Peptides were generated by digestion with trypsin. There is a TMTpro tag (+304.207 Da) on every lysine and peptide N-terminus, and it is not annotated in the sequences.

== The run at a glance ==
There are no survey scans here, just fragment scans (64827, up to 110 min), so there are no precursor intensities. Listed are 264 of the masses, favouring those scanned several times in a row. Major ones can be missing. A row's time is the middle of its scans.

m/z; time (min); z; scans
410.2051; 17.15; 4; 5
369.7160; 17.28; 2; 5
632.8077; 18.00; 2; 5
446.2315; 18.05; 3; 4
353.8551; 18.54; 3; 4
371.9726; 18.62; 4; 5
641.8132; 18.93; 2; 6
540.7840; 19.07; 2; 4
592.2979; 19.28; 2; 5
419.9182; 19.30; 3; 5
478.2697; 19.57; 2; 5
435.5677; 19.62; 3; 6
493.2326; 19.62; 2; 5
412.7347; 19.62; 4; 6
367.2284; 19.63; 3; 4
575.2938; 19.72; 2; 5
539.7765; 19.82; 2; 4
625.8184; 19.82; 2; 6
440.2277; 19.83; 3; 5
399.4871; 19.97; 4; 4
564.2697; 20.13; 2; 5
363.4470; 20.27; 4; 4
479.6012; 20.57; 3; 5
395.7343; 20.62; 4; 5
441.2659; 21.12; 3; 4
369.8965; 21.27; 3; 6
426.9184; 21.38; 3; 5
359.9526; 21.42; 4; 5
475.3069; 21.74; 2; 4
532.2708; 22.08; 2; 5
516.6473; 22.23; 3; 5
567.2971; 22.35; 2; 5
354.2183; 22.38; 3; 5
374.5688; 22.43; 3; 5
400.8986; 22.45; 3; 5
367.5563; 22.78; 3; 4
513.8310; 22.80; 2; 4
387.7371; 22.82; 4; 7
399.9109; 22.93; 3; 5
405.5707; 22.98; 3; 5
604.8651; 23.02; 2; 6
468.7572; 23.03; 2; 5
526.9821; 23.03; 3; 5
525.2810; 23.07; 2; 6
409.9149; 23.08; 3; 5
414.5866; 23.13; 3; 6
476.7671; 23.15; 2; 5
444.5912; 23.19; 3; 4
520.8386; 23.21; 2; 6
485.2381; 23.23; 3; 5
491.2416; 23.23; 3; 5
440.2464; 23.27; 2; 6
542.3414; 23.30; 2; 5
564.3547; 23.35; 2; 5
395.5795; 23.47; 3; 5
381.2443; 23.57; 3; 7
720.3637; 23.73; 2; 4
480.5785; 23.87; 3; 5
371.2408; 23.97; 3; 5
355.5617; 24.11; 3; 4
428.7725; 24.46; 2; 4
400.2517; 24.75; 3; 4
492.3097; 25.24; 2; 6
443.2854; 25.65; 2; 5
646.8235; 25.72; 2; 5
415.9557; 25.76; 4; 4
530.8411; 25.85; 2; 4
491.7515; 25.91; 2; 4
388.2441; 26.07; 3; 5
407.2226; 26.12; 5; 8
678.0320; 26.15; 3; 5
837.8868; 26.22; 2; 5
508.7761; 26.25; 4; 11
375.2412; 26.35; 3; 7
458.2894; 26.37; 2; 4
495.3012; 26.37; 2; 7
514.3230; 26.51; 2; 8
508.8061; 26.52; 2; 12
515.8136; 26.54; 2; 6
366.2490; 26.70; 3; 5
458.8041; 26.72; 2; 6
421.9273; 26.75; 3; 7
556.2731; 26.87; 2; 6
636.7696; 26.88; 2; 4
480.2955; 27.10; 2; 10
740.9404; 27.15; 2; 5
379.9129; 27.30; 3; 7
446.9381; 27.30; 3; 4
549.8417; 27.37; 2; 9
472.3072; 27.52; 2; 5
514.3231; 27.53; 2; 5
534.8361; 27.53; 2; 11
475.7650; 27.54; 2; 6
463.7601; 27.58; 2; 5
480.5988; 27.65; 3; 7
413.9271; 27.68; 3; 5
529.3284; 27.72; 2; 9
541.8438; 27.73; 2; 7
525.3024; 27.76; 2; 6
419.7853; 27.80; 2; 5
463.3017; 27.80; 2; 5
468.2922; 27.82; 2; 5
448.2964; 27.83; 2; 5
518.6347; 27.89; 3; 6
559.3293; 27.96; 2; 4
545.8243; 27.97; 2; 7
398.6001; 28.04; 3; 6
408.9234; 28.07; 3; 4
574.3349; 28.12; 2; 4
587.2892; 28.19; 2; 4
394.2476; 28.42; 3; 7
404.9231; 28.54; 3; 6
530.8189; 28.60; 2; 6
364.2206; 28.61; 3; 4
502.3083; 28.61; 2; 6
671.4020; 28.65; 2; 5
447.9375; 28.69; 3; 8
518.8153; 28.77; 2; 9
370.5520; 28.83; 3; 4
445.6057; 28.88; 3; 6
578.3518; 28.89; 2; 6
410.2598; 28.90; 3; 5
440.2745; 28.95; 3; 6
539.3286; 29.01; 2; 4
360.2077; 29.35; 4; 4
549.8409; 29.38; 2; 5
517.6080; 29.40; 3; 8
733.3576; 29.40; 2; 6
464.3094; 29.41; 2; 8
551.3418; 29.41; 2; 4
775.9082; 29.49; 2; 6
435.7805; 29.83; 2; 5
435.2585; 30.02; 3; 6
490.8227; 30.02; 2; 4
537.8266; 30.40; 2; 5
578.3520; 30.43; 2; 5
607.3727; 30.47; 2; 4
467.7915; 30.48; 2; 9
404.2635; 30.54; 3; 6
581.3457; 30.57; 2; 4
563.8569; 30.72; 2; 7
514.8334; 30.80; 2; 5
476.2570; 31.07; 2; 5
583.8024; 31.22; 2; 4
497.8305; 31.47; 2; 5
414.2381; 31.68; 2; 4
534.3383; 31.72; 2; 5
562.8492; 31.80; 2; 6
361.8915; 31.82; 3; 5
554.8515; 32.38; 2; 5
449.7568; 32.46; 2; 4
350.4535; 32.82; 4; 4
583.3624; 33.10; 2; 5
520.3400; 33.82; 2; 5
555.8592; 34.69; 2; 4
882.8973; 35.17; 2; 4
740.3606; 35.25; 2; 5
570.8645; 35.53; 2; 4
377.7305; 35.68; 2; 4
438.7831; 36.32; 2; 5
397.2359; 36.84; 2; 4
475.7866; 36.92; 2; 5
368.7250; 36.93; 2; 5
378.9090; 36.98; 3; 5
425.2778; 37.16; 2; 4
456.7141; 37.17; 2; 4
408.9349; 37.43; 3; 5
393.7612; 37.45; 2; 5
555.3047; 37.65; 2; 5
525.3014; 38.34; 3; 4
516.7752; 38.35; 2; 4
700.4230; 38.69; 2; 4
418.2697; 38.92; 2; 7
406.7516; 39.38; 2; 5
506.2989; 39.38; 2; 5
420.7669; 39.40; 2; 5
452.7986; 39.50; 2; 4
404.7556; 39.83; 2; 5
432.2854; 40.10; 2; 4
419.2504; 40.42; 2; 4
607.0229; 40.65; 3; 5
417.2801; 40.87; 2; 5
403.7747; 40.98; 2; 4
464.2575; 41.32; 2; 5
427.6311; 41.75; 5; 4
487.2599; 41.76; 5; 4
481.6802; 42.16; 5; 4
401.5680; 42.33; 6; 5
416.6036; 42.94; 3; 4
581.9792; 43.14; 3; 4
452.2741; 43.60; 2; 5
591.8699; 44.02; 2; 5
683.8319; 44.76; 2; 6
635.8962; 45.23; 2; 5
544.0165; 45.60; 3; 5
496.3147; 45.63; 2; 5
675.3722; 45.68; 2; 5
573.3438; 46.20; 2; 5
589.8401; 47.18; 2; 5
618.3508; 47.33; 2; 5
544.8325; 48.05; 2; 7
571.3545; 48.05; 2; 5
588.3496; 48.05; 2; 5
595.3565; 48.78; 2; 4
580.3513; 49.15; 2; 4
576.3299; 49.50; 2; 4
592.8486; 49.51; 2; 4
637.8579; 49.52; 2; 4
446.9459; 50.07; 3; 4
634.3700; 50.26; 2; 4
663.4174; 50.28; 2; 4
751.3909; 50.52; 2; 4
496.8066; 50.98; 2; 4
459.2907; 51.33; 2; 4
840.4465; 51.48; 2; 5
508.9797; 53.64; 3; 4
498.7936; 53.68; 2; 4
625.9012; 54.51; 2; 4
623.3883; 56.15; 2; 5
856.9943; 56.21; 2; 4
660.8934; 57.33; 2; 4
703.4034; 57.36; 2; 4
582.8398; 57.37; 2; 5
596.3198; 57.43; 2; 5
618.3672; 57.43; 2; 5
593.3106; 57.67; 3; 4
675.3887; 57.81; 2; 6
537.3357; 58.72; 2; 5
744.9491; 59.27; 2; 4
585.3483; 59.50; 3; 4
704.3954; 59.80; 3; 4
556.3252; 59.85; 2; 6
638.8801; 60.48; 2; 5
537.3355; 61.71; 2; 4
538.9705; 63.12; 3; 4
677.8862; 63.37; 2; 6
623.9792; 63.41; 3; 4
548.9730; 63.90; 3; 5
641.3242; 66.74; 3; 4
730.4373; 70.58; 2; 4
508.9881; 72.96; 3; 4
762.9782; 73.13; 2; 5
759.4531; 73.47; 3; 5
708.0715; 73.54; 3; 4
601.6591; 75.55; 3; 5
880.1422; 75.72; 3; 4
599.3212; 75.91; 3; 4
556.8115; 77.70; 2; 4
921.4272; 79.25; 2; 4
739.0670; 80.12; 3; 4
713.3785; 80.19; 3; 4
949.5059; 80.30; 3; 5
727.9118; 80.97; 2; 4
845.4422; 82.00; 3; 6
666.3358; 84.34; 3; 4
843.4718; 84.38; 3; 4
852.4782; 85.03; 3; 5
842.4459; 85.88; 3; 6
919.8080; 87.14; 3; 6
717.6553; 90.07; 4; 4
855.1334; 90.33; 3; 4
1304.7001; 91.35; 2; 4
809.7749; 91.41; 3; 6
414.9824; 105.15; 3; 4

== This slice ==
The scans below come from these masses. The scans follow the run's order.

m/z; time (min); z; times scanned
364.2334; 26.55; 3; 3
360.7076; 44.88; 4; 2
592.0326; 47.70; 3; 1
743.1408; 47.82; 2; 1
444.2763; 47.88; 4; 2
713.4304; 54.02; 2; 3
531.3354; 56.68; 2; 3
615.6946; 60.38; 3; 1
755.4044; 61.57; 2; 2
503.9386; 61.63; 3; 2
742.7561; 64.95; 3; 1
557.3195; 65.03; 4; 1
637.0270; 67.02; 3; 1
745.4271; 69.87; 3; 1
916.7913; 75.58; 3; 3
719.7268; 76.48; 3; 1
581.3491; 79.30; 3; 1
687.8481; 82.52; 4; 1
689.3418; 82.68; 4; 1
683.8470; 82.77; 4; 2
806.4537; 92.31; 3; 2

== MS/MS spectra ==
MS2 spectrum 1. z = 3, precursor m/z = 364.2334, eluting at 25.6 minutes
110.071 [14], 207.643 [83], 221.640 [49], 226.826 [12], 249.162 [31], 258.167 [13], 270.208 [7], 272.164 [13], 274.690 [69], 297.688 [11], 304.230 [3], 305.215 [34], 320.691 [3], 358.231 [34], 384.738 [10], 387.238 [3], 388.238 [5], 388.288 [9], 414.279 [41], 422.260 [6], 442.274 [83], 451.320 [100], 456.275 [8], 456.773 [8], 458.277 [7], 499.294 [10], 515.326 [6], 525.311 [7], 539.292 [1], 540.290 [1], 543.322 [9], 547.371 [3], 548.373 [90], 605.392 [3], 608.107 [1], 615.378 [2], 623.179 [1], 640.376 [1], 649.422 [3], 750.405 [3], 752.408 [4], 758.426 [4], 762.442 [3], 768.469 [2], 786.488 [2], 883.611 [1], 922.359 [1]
Sequence: not identified

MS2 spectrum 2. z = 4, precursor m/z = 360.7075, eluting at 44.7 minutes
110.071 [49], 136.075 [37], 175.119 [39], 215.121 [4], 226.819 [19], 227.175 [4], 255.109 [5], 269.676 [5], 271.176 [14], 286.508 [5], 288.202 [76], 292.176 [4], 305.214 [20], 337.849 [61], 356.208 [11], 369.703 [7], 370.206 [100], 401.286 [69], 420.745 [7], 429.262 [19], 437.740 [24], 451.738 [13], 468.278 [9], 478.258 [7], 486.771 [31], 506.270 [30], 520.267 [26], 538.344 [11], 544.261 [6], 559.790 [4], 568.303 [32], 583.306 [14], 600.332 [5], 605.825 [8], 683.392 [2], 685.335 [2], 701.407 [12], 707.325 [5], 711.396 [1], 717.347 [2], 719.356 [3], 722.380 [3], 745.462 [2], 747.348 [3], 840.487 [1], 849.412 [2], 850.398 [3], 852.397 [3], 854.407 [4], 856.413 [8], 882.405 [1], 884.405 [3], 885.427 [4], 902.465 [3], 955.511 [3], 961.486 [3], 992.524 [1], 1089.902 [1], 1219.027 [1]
Sequence: YDRYHLIR
Conf.: 99%
Fragment matches:
- 370.21: b3++
- 288.20: y2
- 401.29: y3
- 110.07: imm. H
- 175.12: y1
- 136.08: imm. Y
- 486.77: y7++
- 520.27: b5++
- 305.21: whole tag
- 429.26: y6++
- 271.18: y2-NH3
- 583.31: b2
- 451.74: b4++
- 701.41: y5
- 538.34: y4
- 356.21: precursor-H2O++++
- 468.28: b1
- 420.75: y6-NH3++
- 478.26: y7-NH3++
- 286.51: y6+++
- 269.68: y4++
- 227.18: internal LI
- 722.38: b3-NH3
- 902.47: b4
- 955.51: y7-NH3
- 840.49: y6-NH3

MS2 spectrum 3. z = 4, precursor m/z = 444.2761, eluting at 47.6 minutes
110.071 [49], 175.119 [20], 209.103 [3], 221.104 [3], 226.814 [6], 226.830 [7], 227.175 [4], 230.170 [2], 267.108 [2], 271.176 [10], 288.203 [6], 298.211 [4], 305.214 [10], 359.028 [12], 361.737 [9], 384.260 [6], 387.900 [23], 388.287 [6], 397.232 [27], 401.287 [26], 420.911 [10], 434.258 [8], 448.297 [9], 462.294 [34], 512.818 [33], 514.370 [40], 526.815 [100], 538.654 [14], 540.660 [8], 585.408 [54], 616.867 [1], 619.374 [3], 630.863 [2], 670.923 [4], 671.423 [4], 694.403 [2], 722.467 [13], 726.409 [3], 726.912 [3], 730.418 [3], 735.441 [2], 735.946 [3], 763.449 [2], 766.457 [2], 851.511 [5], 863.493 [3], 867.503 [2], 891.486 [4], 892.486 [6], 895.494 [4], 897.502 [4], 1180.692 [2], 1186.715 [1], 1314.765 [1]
Sequence: EGKEHAILLR
Conf.: 99%
Fragment matches:
- 526.82: b4++
- 585.41: y5
- 110.07: imm. H
- 514.37: y4
- 462.29: b3++
- 397.23: b5+++
- 401.29: y3
- 175.12: y1
- 722.47: y6
- 420.91: b6+++
- 271.18: y2-NH3
- 305.21: whole tag
- 361.74: y6++
- 434.26: b1
- 288.20: y2
- 384.26: y3-NH3
- 851.51: y7
- 298.21: internal AIL
- 671.42: y9++ isotope
- 227.18: internal IL
- 670.92: y9++
- 735.95: b8-NH3++ isotope
- 209.10: internal HA
- 619.37: internal GKE
- 735.44: b8-NH3++
- 630.86: b6++
- 267.11: internal EH

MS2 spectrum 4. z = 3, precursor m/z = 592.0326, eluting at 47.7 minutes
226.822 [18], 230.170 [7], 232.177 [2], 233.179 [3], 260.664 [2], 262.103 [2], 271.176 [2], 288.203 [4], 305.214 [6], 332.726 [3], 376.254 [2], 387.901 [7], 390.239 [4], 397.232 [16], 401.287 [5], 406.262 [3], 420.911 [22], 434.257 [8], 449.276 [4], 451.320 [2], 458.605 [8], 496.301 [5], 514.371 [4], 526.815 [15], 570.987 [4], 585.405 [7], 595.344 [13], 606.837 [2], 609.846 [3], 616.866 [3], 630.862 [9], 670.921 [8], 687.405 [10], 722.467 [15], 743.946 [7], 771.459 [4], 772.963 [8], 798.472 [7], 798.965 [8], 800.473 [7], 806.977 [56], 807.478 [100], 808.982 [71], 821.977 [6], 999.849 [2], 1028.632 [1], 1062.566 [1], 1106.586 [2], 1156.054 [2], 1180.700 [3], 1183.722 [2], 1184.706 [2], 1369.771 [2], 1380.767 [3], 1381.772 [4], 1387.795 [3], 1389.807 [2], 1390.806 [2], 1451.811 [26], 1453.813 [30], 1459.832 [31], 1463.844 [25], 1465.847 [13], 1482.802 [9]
Same neutral mass as scan 3, in a different charge state and at about the same time. Recurring here: scan 3's b4++, b6++, y2, y3, y4, y5, y6 and y9++.
Sequence: EGKEHAILLR
Conf.: 99%
Fragment matches:
- 722.47: y6
- 526.82: b4++
- 595.34: b5++
- 687.41: b7++
- 630.86: b6++
- 670.92: y9++
- 434.26: b1
- 585.41: y5
- 743.95: b8++
- 305.21: whole tag
- 401.29: y3
- 514.37: y4
- 288.20: y2
- 406.26: a1
- 271.18: y2-NH3

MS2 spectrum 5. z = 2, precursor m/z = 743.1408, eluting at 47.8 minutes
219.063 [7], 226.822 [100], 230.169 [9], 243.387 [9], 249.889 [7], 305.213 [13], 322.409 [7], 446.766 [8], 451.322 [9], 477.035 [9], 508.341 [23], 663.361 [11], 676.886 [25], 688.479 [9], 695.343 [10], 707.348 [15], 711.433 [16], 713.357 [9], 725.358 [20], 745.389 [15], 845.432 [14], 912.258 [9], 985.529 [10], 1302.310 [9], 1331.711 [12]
Sequence: none found

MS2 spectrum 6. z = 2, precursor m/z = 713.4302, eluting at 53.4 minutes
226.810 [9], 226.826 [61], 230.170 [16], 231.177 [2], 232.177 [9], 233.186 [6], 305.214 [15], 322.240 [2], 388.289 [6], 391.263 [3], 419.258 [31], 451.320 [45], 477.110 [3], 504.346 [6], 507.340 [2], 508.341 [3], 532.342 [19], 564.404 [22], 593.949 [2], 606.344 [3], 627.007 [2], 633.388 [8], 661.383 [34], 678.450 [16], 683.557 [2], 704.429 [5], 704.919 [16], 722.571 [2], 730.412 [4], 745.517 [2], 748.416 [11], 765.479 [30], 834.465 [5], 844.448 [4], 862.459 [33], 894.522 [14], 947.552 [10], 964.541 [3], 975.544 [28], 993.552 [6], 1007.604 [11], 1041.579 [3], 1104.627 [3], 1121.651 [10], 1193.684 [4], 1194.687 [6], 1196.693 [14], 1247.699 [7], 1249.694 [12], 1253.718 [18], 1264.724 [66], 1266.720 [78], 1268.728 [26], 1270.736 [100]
Sequence: NLESNLK
Conf.: 99%
Fragment matches:
- 451.32: y1
- 661.38: b3
- 862.46: b5
- 419.26: b1
- 765.48: y4
- 975.54: b6
- 564.40: y2
- 532.34: b2
- 678.45: y3
- 704.92: precursor-NH3++
- 305.21: whole tag
- 894.52: y5
- 748.42: b4
- 1007.60: y6
- 947.55: a6
- 633.39: a3
- 504.35: a2
- 704.43: precursor-H2O++
- 834.47: a5
- 844.45: b5-H2O
- 730.41: b4-H2O
- 391.26: a1

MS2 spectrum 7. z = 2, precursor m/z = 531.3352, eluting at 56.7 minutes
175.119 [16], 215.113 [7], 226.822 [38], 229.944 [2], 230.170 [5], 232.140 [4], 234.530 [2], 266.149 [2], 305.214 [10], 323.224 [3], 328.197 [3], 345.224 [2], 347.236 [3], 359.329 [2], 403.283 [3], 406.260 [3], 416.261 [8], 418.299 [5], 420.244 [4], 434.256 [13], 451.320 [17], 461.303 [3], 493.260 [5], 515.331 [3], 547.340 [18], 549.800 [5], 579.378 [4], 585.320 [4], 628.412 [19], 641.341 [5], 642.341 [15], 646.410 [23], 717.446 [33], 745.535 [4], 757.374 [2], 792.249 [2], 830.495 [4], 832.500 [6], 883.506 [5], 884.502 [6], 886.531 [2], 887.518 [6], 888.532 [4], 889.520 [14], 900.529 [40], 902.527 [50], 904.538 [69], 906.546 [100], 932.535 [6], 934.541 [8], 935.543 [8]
Sequence: ELVAIGR
Conf.: 99%
Fragment matches:
- 717.45: b4
- 646.41: b3
- 628.41: y6
- 547.34: b2
- 175.12: y1
- 434.26: b1
- 305.21: whole tag
- 416.26: y4
- 215.11: y2-NH3
- 232.14: y2
- 406.26: a1
- 515.33: y5
- 328.20: y3-NH3
- 345.22: y3

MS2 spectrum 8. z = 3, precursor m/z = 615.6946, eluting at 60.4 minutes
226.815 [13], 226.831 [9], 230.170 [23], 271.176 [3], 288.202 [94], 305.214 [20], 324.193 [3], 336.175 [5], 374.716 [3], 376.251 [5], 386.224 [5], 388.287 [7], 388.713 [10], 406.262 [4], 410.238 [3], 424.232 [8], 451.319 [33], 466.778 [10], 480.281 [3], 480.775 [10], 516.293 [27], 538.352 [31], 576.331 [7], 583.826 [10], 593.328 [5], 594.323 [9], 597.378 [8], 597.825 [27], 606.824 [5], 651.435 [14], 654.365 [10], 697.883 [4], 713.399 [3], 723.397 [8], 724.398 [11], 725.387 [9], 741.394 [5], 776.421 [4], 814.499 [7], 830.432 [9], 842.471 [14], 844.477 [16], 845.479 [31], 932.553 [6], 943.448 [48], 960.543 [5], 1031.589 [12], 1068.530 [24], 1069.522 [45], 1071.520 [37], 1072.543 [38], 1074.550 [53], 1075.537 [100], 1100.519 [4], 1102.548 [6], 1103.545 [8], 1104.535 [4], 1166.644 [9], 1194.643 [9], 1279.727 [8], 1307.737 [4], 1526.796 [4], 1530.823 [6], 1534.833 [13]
Sequence: ARDEAIAYLSK
Conf.: 99%
Fragment matches:
- 451.32: y1
- 538.35: y2
- 516.29: b7++
- 597.83: b8++
- 305.21: whole tag
- 651.44: y3
- 1031.59: b7
- 480.78: b6++
- 388.71: b4++
- 654.37: b9++
- 1194.64: b8
- 830.43: b5-NH3
- 1166.64: a8
- 424.23: b5++
- 1279.73: a9
- 814.50: y4
- 932.55: a6
- 376.25: b1
- 960.54: b6
- 1307.74: b9
- 697.88: b10++
- 776.42: b4
- 324.19: b3++

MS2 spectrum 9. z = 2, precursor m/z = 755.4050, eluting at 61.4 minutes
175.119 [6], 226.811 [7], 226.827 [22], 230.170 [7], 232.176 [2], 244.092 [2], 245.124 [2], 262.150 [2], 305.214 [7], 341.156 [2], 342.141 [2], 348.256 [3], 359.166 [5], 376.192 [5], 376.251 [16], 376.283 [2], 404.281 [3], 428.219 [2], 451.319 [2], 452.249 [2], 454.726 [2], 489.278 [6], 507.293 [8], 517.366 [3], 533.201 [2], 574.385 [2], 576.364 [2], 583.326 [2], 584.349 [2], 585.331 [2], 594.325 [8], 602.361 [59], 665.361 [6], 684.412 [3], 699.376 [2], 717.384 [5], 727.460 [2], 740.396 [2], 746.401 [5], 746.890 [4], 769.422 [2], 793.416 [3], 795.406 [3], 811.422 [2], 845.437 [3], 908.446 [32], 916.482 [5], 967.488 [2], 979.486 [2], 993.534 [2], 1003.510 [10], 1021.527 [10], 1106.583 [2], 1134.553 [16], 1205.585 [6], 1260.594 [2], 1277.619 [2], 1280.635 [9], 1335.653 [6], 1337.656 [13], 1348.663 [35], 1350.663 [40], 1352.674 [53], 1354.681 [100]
Sequence: AMSAQDLLNSR
Conf.: 99%
Fragment matches:
- 602.36: y5
- 908.45: b6
- 376.25: b1
- 1134.55: y10
- 1003.51: y9
- 1021.53: b7
- 507.29: b2
- 594.33: b3
- 305.21: whole tag
- 175.12: y1
- 665.36: b4
- 489.28: y4
- 746.40: precursor-H2O++
- 359.17: y3-NH3
- 717.38: y6
- 916.48: y8
- 376.19: y3
- 746.89: precursor-NH3++
- 793.42: b5
- 845.44: y7
- 348.26: a1
- 262.15: y2
- 245.12: y2-NH3
- 585.33: y5-NH3
- 584.35: y5-H2O
- 699.38: y6-H2O
- 993.53: a7

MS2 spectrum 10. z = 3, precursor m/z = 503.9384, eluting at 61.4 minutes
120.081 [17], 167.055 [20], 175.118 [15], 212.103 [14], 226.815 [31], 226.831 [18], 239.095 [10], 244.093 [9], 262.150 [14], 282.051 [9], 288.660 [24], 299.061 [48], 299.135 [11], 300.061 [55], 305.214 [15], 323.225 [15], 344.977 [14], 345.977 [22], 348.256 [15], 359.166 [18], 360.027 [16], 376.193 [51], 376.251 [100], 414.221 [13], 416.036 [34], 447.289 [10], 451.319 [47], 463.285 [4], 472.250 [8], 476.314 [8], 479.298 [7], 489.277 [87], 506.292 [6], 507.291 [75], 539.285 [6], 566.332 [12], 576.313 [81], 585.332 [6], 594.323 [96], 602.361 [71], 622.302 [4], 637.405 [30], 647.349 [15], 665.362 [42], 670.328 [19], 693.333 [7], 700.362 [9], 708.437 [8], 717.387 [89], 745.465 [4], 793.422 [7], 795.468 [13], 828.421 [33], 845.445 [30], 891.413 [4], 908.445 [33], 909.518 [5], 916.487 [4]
The same neutral mass as scan 9, in a different charge state and at about the same time. Shared peaks include scan 9's y1, y2, y3, y4, y5, y6, y7 and y8.
Sequence: AMSAQDLLNSR
Conf.: 99%
Fragment matches:
- 376.25: b1
- 594.32: b3
- 717.39: y6
- 489.28: y4
- 576.31: b3-H2O
- 507.29: b2
- 602.36: y5
- 376.19: y3
- 665.36: b4
- 908.45: b6
- 828.42: y7-NH3
- 845.45: y7
- 359.17: y3-NH3
- 647.35: b4-H2O
- 348.26: a1
- 175.12: y1
- 305.21: whole tag
- 262.15: y2
- 414.22: y7-H2O++
- 566.33: a3
- 700.36: y6-NH3
- 244.09: internal QD
- 472.25: y4-NH3
- 479.30: a2
- 793.42: b5
- 585.33: y5-NH3
- 916.49: y8
- 891.41: b6-NH3

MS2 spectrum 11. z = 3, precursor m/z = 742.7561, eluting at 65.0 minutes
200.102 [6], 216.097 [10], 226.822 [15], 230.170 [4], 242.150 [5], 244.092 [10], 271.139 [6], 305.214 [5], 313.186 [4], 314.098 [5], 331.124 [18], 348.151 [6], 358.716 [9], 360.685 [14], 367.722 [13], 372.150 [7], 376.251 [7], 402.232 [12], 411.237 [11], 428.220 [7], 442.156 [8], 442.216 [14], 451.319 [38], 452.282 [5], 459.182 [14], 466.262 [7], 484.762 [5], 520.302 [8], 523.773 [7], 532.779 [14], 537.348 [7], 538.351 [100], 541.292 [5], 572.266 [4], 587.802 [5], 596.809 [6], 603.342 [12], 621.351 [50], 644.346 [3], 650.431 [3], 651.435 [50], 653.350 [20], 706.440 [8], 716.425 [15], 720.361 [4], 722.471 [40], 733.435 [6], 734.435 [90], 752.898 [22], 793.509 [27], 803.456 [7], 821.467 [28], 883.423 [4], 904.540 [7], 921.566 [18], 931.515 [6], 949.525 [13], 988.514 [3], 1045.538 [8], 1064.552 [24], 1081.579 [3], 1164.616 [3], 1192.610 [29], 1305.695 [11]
Sequence: AGSTISQDQIQAAISK
Conf.: 99%
Fragment matches:
- 538.35: y2
- 734.44: b5
- 651.44: y3
- 621.35: b4
- 722.47: y4
- 451.32: y1
- 1192.61: b9
- 821.47: b6
- 793.51: y5
- 1064.55: b8
- 331.12: internal SQD
- 921.57: y6
- 716.43: b5-H2O
- 459.18: internal SQDQ
- 949.53: b7
- 603.34: b4-H2O
- 1305.70: b10
- 216.10: internal SQ
- 244.09: internal QD
- 706.44: a5
- 520.30: b3
- 803.46: y12++
- 904.54: y6-NH3
- 376.25: b1
- 372.15: internal QDQ
- 931.52: b7-H2O
- 200.10: internal QA
- 271.14: internal QAA
- 452.28: y6-H2O++
- 242.15: internal QI
- 305.21: whole tag
- 313.19: internal IQA
- 1164.62: a9
Likely interfering peptide: HYDYIAIGGGSGGIASINR (3+), giving b3 720.36, b4 883.42, y11 988.51, y12 1045.54

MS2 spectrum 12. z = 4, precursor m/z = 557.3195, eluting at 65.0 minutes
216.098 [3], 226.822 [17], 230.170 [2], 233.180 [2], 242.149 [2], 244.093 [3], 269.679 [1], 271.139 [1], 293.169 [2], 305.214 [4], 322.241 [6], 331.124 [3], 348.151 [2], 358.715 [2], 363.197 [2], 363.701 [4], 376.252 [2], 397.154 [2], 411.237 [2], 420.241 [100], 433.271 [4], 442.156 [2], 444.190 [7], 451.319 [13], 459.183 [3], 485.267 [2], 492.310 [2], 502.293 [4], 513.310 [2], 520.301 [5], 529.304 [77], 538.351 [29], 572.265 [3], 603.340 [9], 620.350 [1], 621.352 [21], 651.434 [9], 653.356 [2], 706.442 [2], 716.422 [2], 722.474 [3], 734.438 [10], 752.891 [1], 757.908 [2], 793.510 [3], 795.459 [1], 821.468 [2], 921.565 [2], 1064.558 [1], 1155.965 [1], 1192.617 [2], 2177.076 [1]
Same neutral mass as scan 11, at another charge and at about the same time. Shared peaks include scan 11's b8, b9, y1, y2, y3, y4, y5 and y6.
Sequence: AGSTISQDQIQAAISK
Conf.: 99%
Fragment matches:
- 538.35: y2
- 621.35: b4
- 451.32: y1
- 734.44: b5
- 603.34: b4-H2O
- 651.43: y3
- 520.30: b3
- 305.21: whole tag
- 502.29: b3-H2O
- 433.27: b2
- 722.47: y4
- 331.12: internal SQD
- 793.51: y5
- 459.18: internal SQDQ
- 376.25: b1
- 492.31: a3
- 1192.62: b9
- 821.47: b6
- 706.44: a5
- 716.42: b5-H2O
- 921.57: y6
- 271.14: internal QAA
- 269.68: y2++
- 1064.56: b8

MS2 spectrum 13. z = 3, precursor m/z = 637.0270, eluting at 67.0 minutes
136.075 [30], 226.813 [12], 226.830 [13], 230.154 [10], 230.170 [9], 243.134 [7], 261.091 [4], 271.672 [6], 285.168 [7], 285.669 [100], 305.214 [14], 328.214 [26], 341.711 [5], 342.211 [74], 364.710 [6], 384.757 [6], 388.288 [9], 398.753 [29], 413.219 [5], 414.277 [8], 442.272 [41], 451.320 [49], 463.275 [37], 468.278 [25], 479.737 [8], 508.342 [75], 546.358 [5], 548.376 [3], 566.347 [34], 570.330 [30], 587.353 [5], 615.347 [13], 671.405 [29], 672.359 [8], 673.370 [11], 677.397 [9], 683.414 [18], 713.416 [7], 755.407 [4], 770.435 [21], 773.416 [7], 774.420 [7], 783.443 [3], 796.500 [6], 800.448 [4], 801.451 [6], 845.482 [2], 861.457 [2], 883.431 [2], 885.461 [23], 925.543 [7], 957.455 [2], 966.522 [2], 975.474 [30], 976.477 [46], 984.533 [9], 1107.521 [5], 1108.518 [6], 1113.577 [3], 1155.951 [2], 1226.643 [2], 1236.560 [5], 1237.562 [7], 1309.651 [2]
Sequence: HQLLEVDGFDK
Conf.: 99%
Fragment matches:
- 285.67: b2++
- 342.21: b3++
- 451.32: y1
- 442.27: b1
- 463.28: b5++
- 566.35: y2
- 570.33: b2
- 398.75: b4++
- 885.46: y5
- 770.44: y4
- 683.41: b3
- 305.21: whole tag
- 984.53: y6
- 414.28: a1
- 925.54: b5
- 713.42: y3
- 243.13: internal LE
- 796.50: b4
- 1113.58: y7
- 966.52: y6-H2O
Likely interfering peptide: YFGTSDMEYGK (3+), giving y2 508.34, b2 615.35, y3 671.41, b4 773.42, y4 800.45, b6 975.47

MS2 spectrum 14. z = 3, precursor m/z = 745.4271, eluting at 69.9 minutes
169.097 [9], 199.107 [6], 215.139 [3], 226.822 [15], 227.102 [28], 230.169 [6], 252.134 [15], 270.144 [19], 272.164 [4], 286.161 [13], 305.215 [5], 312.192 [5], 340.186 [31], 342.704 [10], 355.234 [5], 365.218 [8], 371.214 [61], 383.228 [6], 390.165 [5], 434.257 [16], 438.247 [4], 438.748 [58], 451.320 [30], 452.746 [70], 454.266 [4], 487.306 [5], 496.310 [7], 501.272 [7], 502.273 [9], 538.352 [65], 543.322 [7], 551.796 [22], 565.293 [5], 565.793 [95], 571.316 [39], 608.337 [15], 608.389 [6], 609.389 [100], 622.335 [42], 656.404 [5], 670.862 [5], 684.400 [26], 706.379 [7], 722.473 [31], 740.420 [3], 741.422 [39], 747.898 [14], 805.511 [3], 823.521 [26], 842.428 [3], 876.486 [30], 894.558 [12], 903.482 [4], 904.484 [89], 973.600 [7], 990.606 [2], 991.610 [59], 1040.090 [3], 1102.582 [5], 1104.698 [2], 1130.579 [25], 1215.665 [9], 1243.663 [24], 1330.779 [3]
Sequence: EHLGYPELPATIASK
Conf.: 99%
Fragment matches:
- 609.39: y3
- 565.79: b7++
- 904.48: b5
- 452.75: b5++
- 538.35: y2
- 371.21: b4++
- 991.61: y7
- 622.34: b8++
- 741.42: b4
- 571.32: b2
- 722.47: y4
- 340.19: internal PEL
- 876.49: a5
- 451.32: y1
- 227.10: internal PE
- 823.52: y5
- 684.40: b3
- 1130.58: b7
- 1243.66: b8
- 270.14: internal PAT
- 434.26: b1
- 252.13: internal PAT-H2O
- 747.90: b11-H2O++
- 286.16: b2++
- 894.56: y6
- 342.70: b3++
- 169.10: internal PA
- 1215.67: a8
- 706.38: b10++
- 501.27: b6++
- 973.60: y7-H2O
- 496.31: y7++
- 543.32: a2
- 383.23: internal LPAT
- 199.11: internal PE-CO
- 1102.58: a7
- 656.40: a3
- 487.31: y7-H2O++
- 305.22: whole tag
- 670.86: b9++
- 390.17: internal YPE
- 454.27: internal PATIA
- 215.14: internal TI
- 1330.78: y10
- 805.51: y5-H2O
- 1104.70: y8

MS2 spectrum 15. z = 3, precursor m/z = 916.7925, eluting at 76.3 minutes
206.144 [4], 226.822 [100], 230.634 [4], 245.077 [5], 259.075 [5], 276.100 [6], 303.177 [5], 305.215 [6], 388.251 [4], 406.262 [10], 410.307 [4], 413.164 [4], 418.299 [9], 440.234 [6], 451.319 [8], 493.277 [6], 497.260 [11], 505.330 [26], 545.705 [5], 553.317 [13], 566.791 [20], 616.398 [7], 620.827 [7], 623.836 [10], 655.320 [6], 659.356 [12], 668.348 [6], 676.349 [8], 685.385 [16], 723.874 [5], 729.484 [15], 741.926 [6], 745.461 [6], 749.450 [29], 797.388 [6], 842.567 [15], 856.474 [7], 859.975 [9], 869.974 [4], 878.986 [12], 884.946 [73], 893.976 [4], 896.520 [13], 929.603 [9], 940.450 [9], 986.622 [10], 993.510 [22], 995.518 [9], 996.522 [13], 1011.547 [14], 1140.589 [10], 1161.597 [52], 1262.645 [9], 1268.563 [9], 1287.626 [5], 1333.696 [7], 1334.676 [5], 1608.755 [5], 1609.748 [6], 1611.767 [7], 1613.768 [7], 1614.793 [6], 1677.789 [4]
Sequence: LSPFFDEM(+15.99)QATPAPVEDIHGAR
Conf.: 99%
Fragment matches:
- 1161.60: y11
- 749.45: b4
- 505.33: b2
- 993.51: y9
- 1011.55: b6
- 553.32: y5
- 896.52: b5
- 497.26: y9++
- 1140.59: b7
- 418.30: b1
- 1262.65: y12
- 1333.70: y13
- 305.22: whole tag
- 668.35: y6
- 797.39: y7
- 440.23: y4
- 1287.63: b8
- 303.18: y3

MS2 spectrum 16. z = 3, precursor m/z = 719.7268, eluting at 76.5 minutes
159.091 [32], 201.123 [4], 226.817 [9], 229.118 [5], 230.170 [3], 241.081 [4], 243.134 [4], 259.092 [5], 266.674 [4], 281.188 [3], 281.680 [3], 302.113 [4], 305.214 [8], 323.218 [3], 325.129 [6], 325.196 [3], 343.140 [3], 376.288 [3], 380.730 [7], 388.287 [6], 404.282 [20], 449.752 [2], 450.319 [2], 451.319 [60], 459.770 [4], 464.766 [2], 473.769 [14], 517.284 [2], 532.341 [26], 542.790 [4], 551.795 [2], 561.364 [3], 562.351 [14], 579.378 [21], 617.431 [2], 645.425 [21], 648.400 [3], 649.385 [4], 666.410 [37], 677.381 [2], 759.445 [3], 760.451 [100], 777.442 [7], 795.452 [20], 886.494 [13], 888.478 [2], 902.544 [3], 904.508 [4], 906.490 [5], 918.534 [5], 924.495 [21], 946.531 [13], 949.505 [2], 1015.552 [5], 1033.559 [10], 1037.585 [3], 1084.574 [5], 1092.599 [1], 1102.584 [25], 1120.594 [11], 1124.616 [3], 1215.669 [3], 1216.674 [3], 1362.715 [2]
Sequence: VQLDWSSIEESQK
Conf.: 99%
Fragment matches:
- 760.45: b4
- 451.32: y1
- 666.41: y3
- 159.09: imm. W
- 532.34: b2
- 1102.58: b7-H2O
- 579.38: y2
- 645.43: b3
- 924.50: y5
- 404.28: b1
- 795.45: y4
- 562.35: y2-NH3
- 946.53: b5
- 1120.59: b7
- 1033.56: b6
- 305.21: whole tag
- 777.44: y4-H2O
- 259.09: internal EE
- 1015.55: b6-H2O
- 906.49: y5-H2O
- 229.12: internal LD
- 918.53: a5
- 243.13: internal IE
- 649.39: y3-NH3
- 302.11: internal DW
- 241.08: internal EE-H2O
- 201.12: internal SI
- 376.29: a1
- 1037.59: y6
- 648.40: y3-H2O
- 325.20: y3-NH3++
- 1216.67: b8-H2O isotope
- 1215.67: b8-H2O
- 561.36: y2-H2O
- 281.68: y2-NH3++
- 1124.62: y7
- 617.43: a3
- 1362.72: b9
- 1092.60: a7

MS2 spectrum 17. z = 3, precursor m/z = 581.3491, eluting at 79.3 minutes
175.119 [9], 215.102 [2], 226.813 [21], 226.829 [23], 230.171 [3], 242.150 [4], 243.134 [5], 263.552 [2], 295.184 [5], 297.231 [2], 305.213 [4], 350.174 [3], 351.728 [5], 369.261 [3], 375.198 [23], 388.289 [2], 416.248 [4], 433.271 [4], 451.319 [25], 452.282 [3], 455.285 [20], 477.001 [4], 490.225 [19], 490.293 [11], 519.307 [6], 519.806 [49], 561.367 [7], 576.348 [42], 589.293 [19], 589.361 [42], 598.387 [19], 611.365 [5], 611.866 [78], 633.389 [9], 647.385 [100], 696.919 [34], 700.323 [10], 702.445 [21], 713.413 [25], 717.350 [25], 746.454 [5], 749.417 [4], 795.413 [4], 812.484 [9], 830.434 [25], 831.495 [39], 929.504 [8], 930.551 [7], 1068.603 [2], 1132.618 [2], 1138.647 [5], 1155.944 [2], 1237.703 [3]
Sequence: QGVIEVVDFK
Conf.: 99%
Fragment matches:
- 589.36: b3
- 831.50: b5
- 451.32: y1
- 713.41: y3
- 702.45: b4
- 598.39: y2
- 490.29: b2
- 812.48: y4
- 930.55: b6
- 561.37: a3
- 433.27: b1
- 305.21: whole tag
Likely interfering peptide: KGDEIAAVVLQVDAER (4+), giving y1 175.12, y3 375.20, y4 490.23, y5 589.29, y6 717.35, y7 830.43, y8 929.50

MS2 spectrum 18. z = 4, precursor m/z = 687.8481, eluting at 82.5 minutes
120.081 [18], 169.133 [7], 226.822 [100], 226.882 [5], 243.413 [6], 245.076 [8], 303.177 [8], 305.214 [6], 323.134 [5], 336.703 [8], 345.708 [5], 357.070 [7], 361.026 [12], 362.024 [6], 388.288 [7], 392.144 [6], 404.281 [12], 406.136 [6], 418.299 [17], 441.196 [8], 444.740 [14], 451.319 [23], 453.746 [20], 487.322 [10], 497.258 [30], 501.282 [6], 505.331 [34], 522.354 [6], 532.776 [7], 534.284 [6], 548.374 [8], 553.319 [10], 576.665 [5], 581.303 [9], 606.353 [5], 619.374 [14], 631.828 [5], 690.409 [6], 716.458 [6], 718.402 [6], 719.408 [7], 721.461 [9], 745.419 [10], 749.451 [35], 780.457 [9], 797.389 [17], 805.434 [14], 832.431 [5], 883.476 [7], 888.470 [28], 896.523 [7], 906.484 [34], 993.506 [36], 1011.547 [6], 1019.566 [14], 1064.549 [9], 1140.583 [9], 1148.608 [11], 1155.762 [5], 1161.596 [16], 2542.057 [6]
Same neutral mass as scan 15, in a different charge state, but 6 min later. The peaks in common include that scan's b6, b7, y3, y5, y7, y9, y9++ and y11.
Sequence: LSPFFDEM(+15.99)QATPAPVEDIHGAR
Conf.: 99%
Fragment matches:
- 993.51: y9
- 749.45: b4
- 505.33: b2
- 497.26: y9++
- 120.08: imm. F
- 797.39: y7
- 418.30: b1
- 1161.60: y11
- 553.32: y5
- 487.32: b2-H2O
- 1064.55: y10
- 1140.58: b7
- 721.46: a4
- 581.30: y11++
- 303.18: y3
- 441.20: internal PVED
- 532.78: y10++
- 896.52: b5
- 1011.55: b6
- 305.21: whole tag
- 392.14: internal FDE
- 631.83: y12++

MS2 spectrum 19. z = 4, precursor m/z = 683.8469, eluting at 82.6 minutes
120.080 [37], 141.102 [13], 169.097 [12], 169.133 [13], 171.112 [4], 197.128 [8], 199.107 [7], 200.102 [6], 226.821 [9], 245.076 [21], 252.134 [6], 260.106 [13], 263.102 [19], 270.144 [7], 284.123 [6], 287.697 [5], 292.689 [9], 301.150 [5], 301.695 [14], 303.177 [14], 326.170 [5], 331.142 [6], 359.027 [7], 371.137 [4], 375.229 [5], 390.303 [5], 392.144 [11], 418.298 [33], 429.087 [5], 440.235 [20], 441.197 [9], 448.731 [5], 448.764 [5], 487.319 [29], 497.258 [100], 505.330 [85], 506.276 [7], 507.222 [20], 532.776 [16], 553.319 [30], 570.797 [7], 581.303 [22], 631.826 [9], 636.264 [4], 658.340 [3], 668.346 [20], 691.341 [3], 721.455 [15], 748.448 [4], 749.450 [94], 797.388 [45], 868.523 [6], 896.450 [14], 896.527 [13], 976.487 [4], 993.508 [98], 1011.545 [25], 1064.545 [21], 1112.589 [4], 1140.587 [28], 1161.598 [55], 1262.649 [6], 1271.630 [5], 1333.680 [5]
Against scan 15, this peptide measures about 16.00 Da lighter. Shared peaks include scan 15's y5, y6, y7, y9, y9++, y11, y12 and y13. Shifted by that mass: that scan's b8 to 1271.63.
Sequence: LSPFFDEMQATPAPVEDIHGAR
Conf.: 99%
Fragment matches:
- 497.26: y9++
- 993.51: y9
- 749.45: b4
- 505.33: b2
- 1161.60: y11
- 797.39: y7
- 120.08: imm. F
- 418.30: b1
- 553.32: y5
- 487.32: b2-H2O
- 1140.59: b7
- 1011.55: b6
- 581.30: y11++
- 1064.55: y10
- 245.08: internal DE
- 440.24: y4
- 668.35: y6
- 507.22: internal PFFD
- 263.10: internal FD
- 532.78: y10++
- 721.46: a4
- 303.18: y3
- 896.45: y8
- 169.13: internal PV-CO
- 141.10: internal PA-CO
- 260.11: internal MQ
- 169.10: internal PA
- 392.14: internal FDE
- 631.83: y12++
- 441.20: internal PVED
- 197.13: internal PV
- 270.14: internal ATP
- 199.11: internal TP
- 252.13: internal ATP-H2O
- 200.10: internal QA
- 331.14: internal MQA
- 1262.65: y12
- 390.30: a1
- 1271.63: b8
- 1333.68: y13
- 448.73: y8++
- 301.15: internal QAT
- 326.17: internal PVE
- 1112.59: a7
- 171.11: internal TP-CO
- 976.49: y9-NH3
- 636.26: internal PFFDE
- 691.34: internal PVEDIH
- 658.34: y13-H2O++

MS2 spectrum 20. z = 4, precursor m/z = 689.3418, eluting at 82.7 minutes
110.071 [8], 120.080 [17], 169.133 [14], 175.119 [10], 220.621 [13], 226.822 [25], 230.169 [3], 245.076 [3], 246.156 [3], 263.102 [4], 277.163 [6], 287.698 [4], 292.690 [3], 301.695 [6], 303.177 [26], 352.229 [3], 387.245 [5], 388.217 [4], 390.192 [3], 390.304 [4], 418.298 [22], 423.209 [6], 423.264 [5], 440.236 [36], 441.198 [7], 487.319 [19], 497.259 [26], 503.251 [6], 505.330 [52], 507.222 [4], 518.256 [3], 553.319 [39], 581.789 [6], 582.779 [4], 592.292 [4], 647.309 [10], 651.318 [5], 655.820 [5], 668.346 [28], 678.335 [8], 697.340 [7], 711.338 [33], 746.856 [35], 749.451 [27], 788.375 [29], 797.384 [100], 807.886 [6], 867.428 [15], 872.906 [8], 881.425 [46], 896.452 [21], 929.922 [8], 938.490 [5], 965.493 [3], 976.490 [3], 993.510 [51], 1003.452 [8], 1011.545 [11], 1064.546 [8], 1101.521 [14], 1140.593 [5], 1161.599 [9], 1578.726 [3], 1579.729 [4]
Sequence: no confident match

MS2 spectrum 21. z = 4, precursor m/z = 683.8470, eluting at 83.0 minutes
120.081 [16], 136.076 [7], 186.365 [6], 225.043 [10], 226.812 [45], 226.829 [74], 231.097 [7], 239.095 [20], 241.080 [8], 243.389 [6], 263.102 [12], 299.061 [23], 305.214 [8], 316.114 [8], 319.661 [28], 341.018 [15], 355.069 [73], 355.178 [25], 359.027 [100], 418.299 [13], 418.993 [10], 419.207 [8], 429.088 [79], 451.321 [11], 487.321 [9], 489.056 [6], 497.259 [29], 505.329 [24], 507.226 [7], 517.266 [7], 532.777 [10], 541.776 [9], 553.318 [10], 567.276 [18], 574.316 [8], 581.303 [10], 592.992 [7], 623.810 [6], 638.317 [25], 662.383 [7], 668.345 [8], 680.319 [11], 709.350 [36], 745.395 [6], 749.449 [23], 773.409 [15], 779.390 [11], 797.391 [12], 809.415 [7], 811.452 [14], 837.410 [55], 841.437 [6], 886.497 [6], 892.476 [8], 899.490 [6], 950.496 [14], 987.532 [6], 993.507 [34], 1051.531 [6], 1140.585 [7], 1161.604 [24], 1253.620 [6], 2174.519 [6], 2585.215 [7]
Same precursor as scan 19 and at about the same time. Recurring here: that scan's y5, y6, y7, y9, y9++, y10++, y11 and y11++.
Sequence: LSPFFDEMQATPAPVEDIHGAR
Conf.: 90%
Fragment matches:
- 993.51: y9
- 497.26: y9++
- 1161.60: y11
- 505.33: b2
- 749.45: b4
- 120.08: imm. F
- 418.30: b1
- 797.39: y7
- 581.30: y11++
- 553.32: y5
- 532.78: y10++
- 487.32: b2-H2O
- 668.35: y6
- 305.21: whole tag
- 1140.59: b7
- 507.23: internal PFFD
- 1253.62: b8-H2O

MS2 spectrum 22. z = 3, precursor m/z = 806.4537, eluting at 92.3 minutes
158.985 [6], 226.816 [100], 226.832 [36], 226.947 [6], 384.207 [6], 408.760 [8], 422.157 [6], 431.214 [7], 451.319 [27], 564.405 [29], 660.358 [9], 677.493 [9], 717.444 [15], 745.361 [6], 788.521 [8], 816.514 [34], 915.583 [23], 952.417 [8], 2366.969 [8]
Sequence: ELLGVVM(+15.99)QEYEEIIK
Conf.: 90%
Fragment matches:
- 816.51: b5
- 564.41: y2
- 451.32: y1
- 915.58: b6
- 717.44: b4
- 677.49: y3
- 788.52: y4-H2O
- 422.16: internal EYE

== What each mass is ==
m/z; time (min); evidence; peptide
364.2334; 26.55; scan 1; no label
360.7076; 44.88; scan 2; YDRYHLIR
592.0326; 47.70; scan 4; EGKEHAILLR
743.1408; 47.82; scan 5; no label
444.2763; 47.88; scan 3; EGKEHAILLR
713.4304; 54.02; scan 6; NLESNLK
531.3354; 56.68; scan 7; ELVAIGR
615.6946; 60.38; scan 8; ARDEAIAYLSK
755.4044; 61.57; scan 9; AMSAQDLLNSR
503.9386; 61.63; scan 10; AMSAQDLLNSR
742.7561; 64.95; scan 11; AGSTISQDQIQAAISK
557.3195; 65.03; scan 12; AGSTISQDQIQAAISK
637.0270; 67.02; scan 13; HQLLEVDGFDK
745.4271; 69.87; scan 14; EHLGYPELPATIASK
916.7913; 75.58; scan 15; LSPFFDEM(+15.99)QATPAPVEDIHGAR
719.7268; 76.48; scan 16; VQLDWSSIEESQK
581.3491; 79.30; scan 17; QGVIEVVDFK
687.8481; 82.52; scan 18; LSPFFDEM(+15.99)QATPAPVEDIHGAR
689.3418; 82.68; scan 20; no label
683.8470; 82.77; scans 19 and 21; LSPFFDEMQATPAPVEDIHGAR
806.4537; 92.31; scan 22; ELLGVVM(+15.99)QEYEEIIK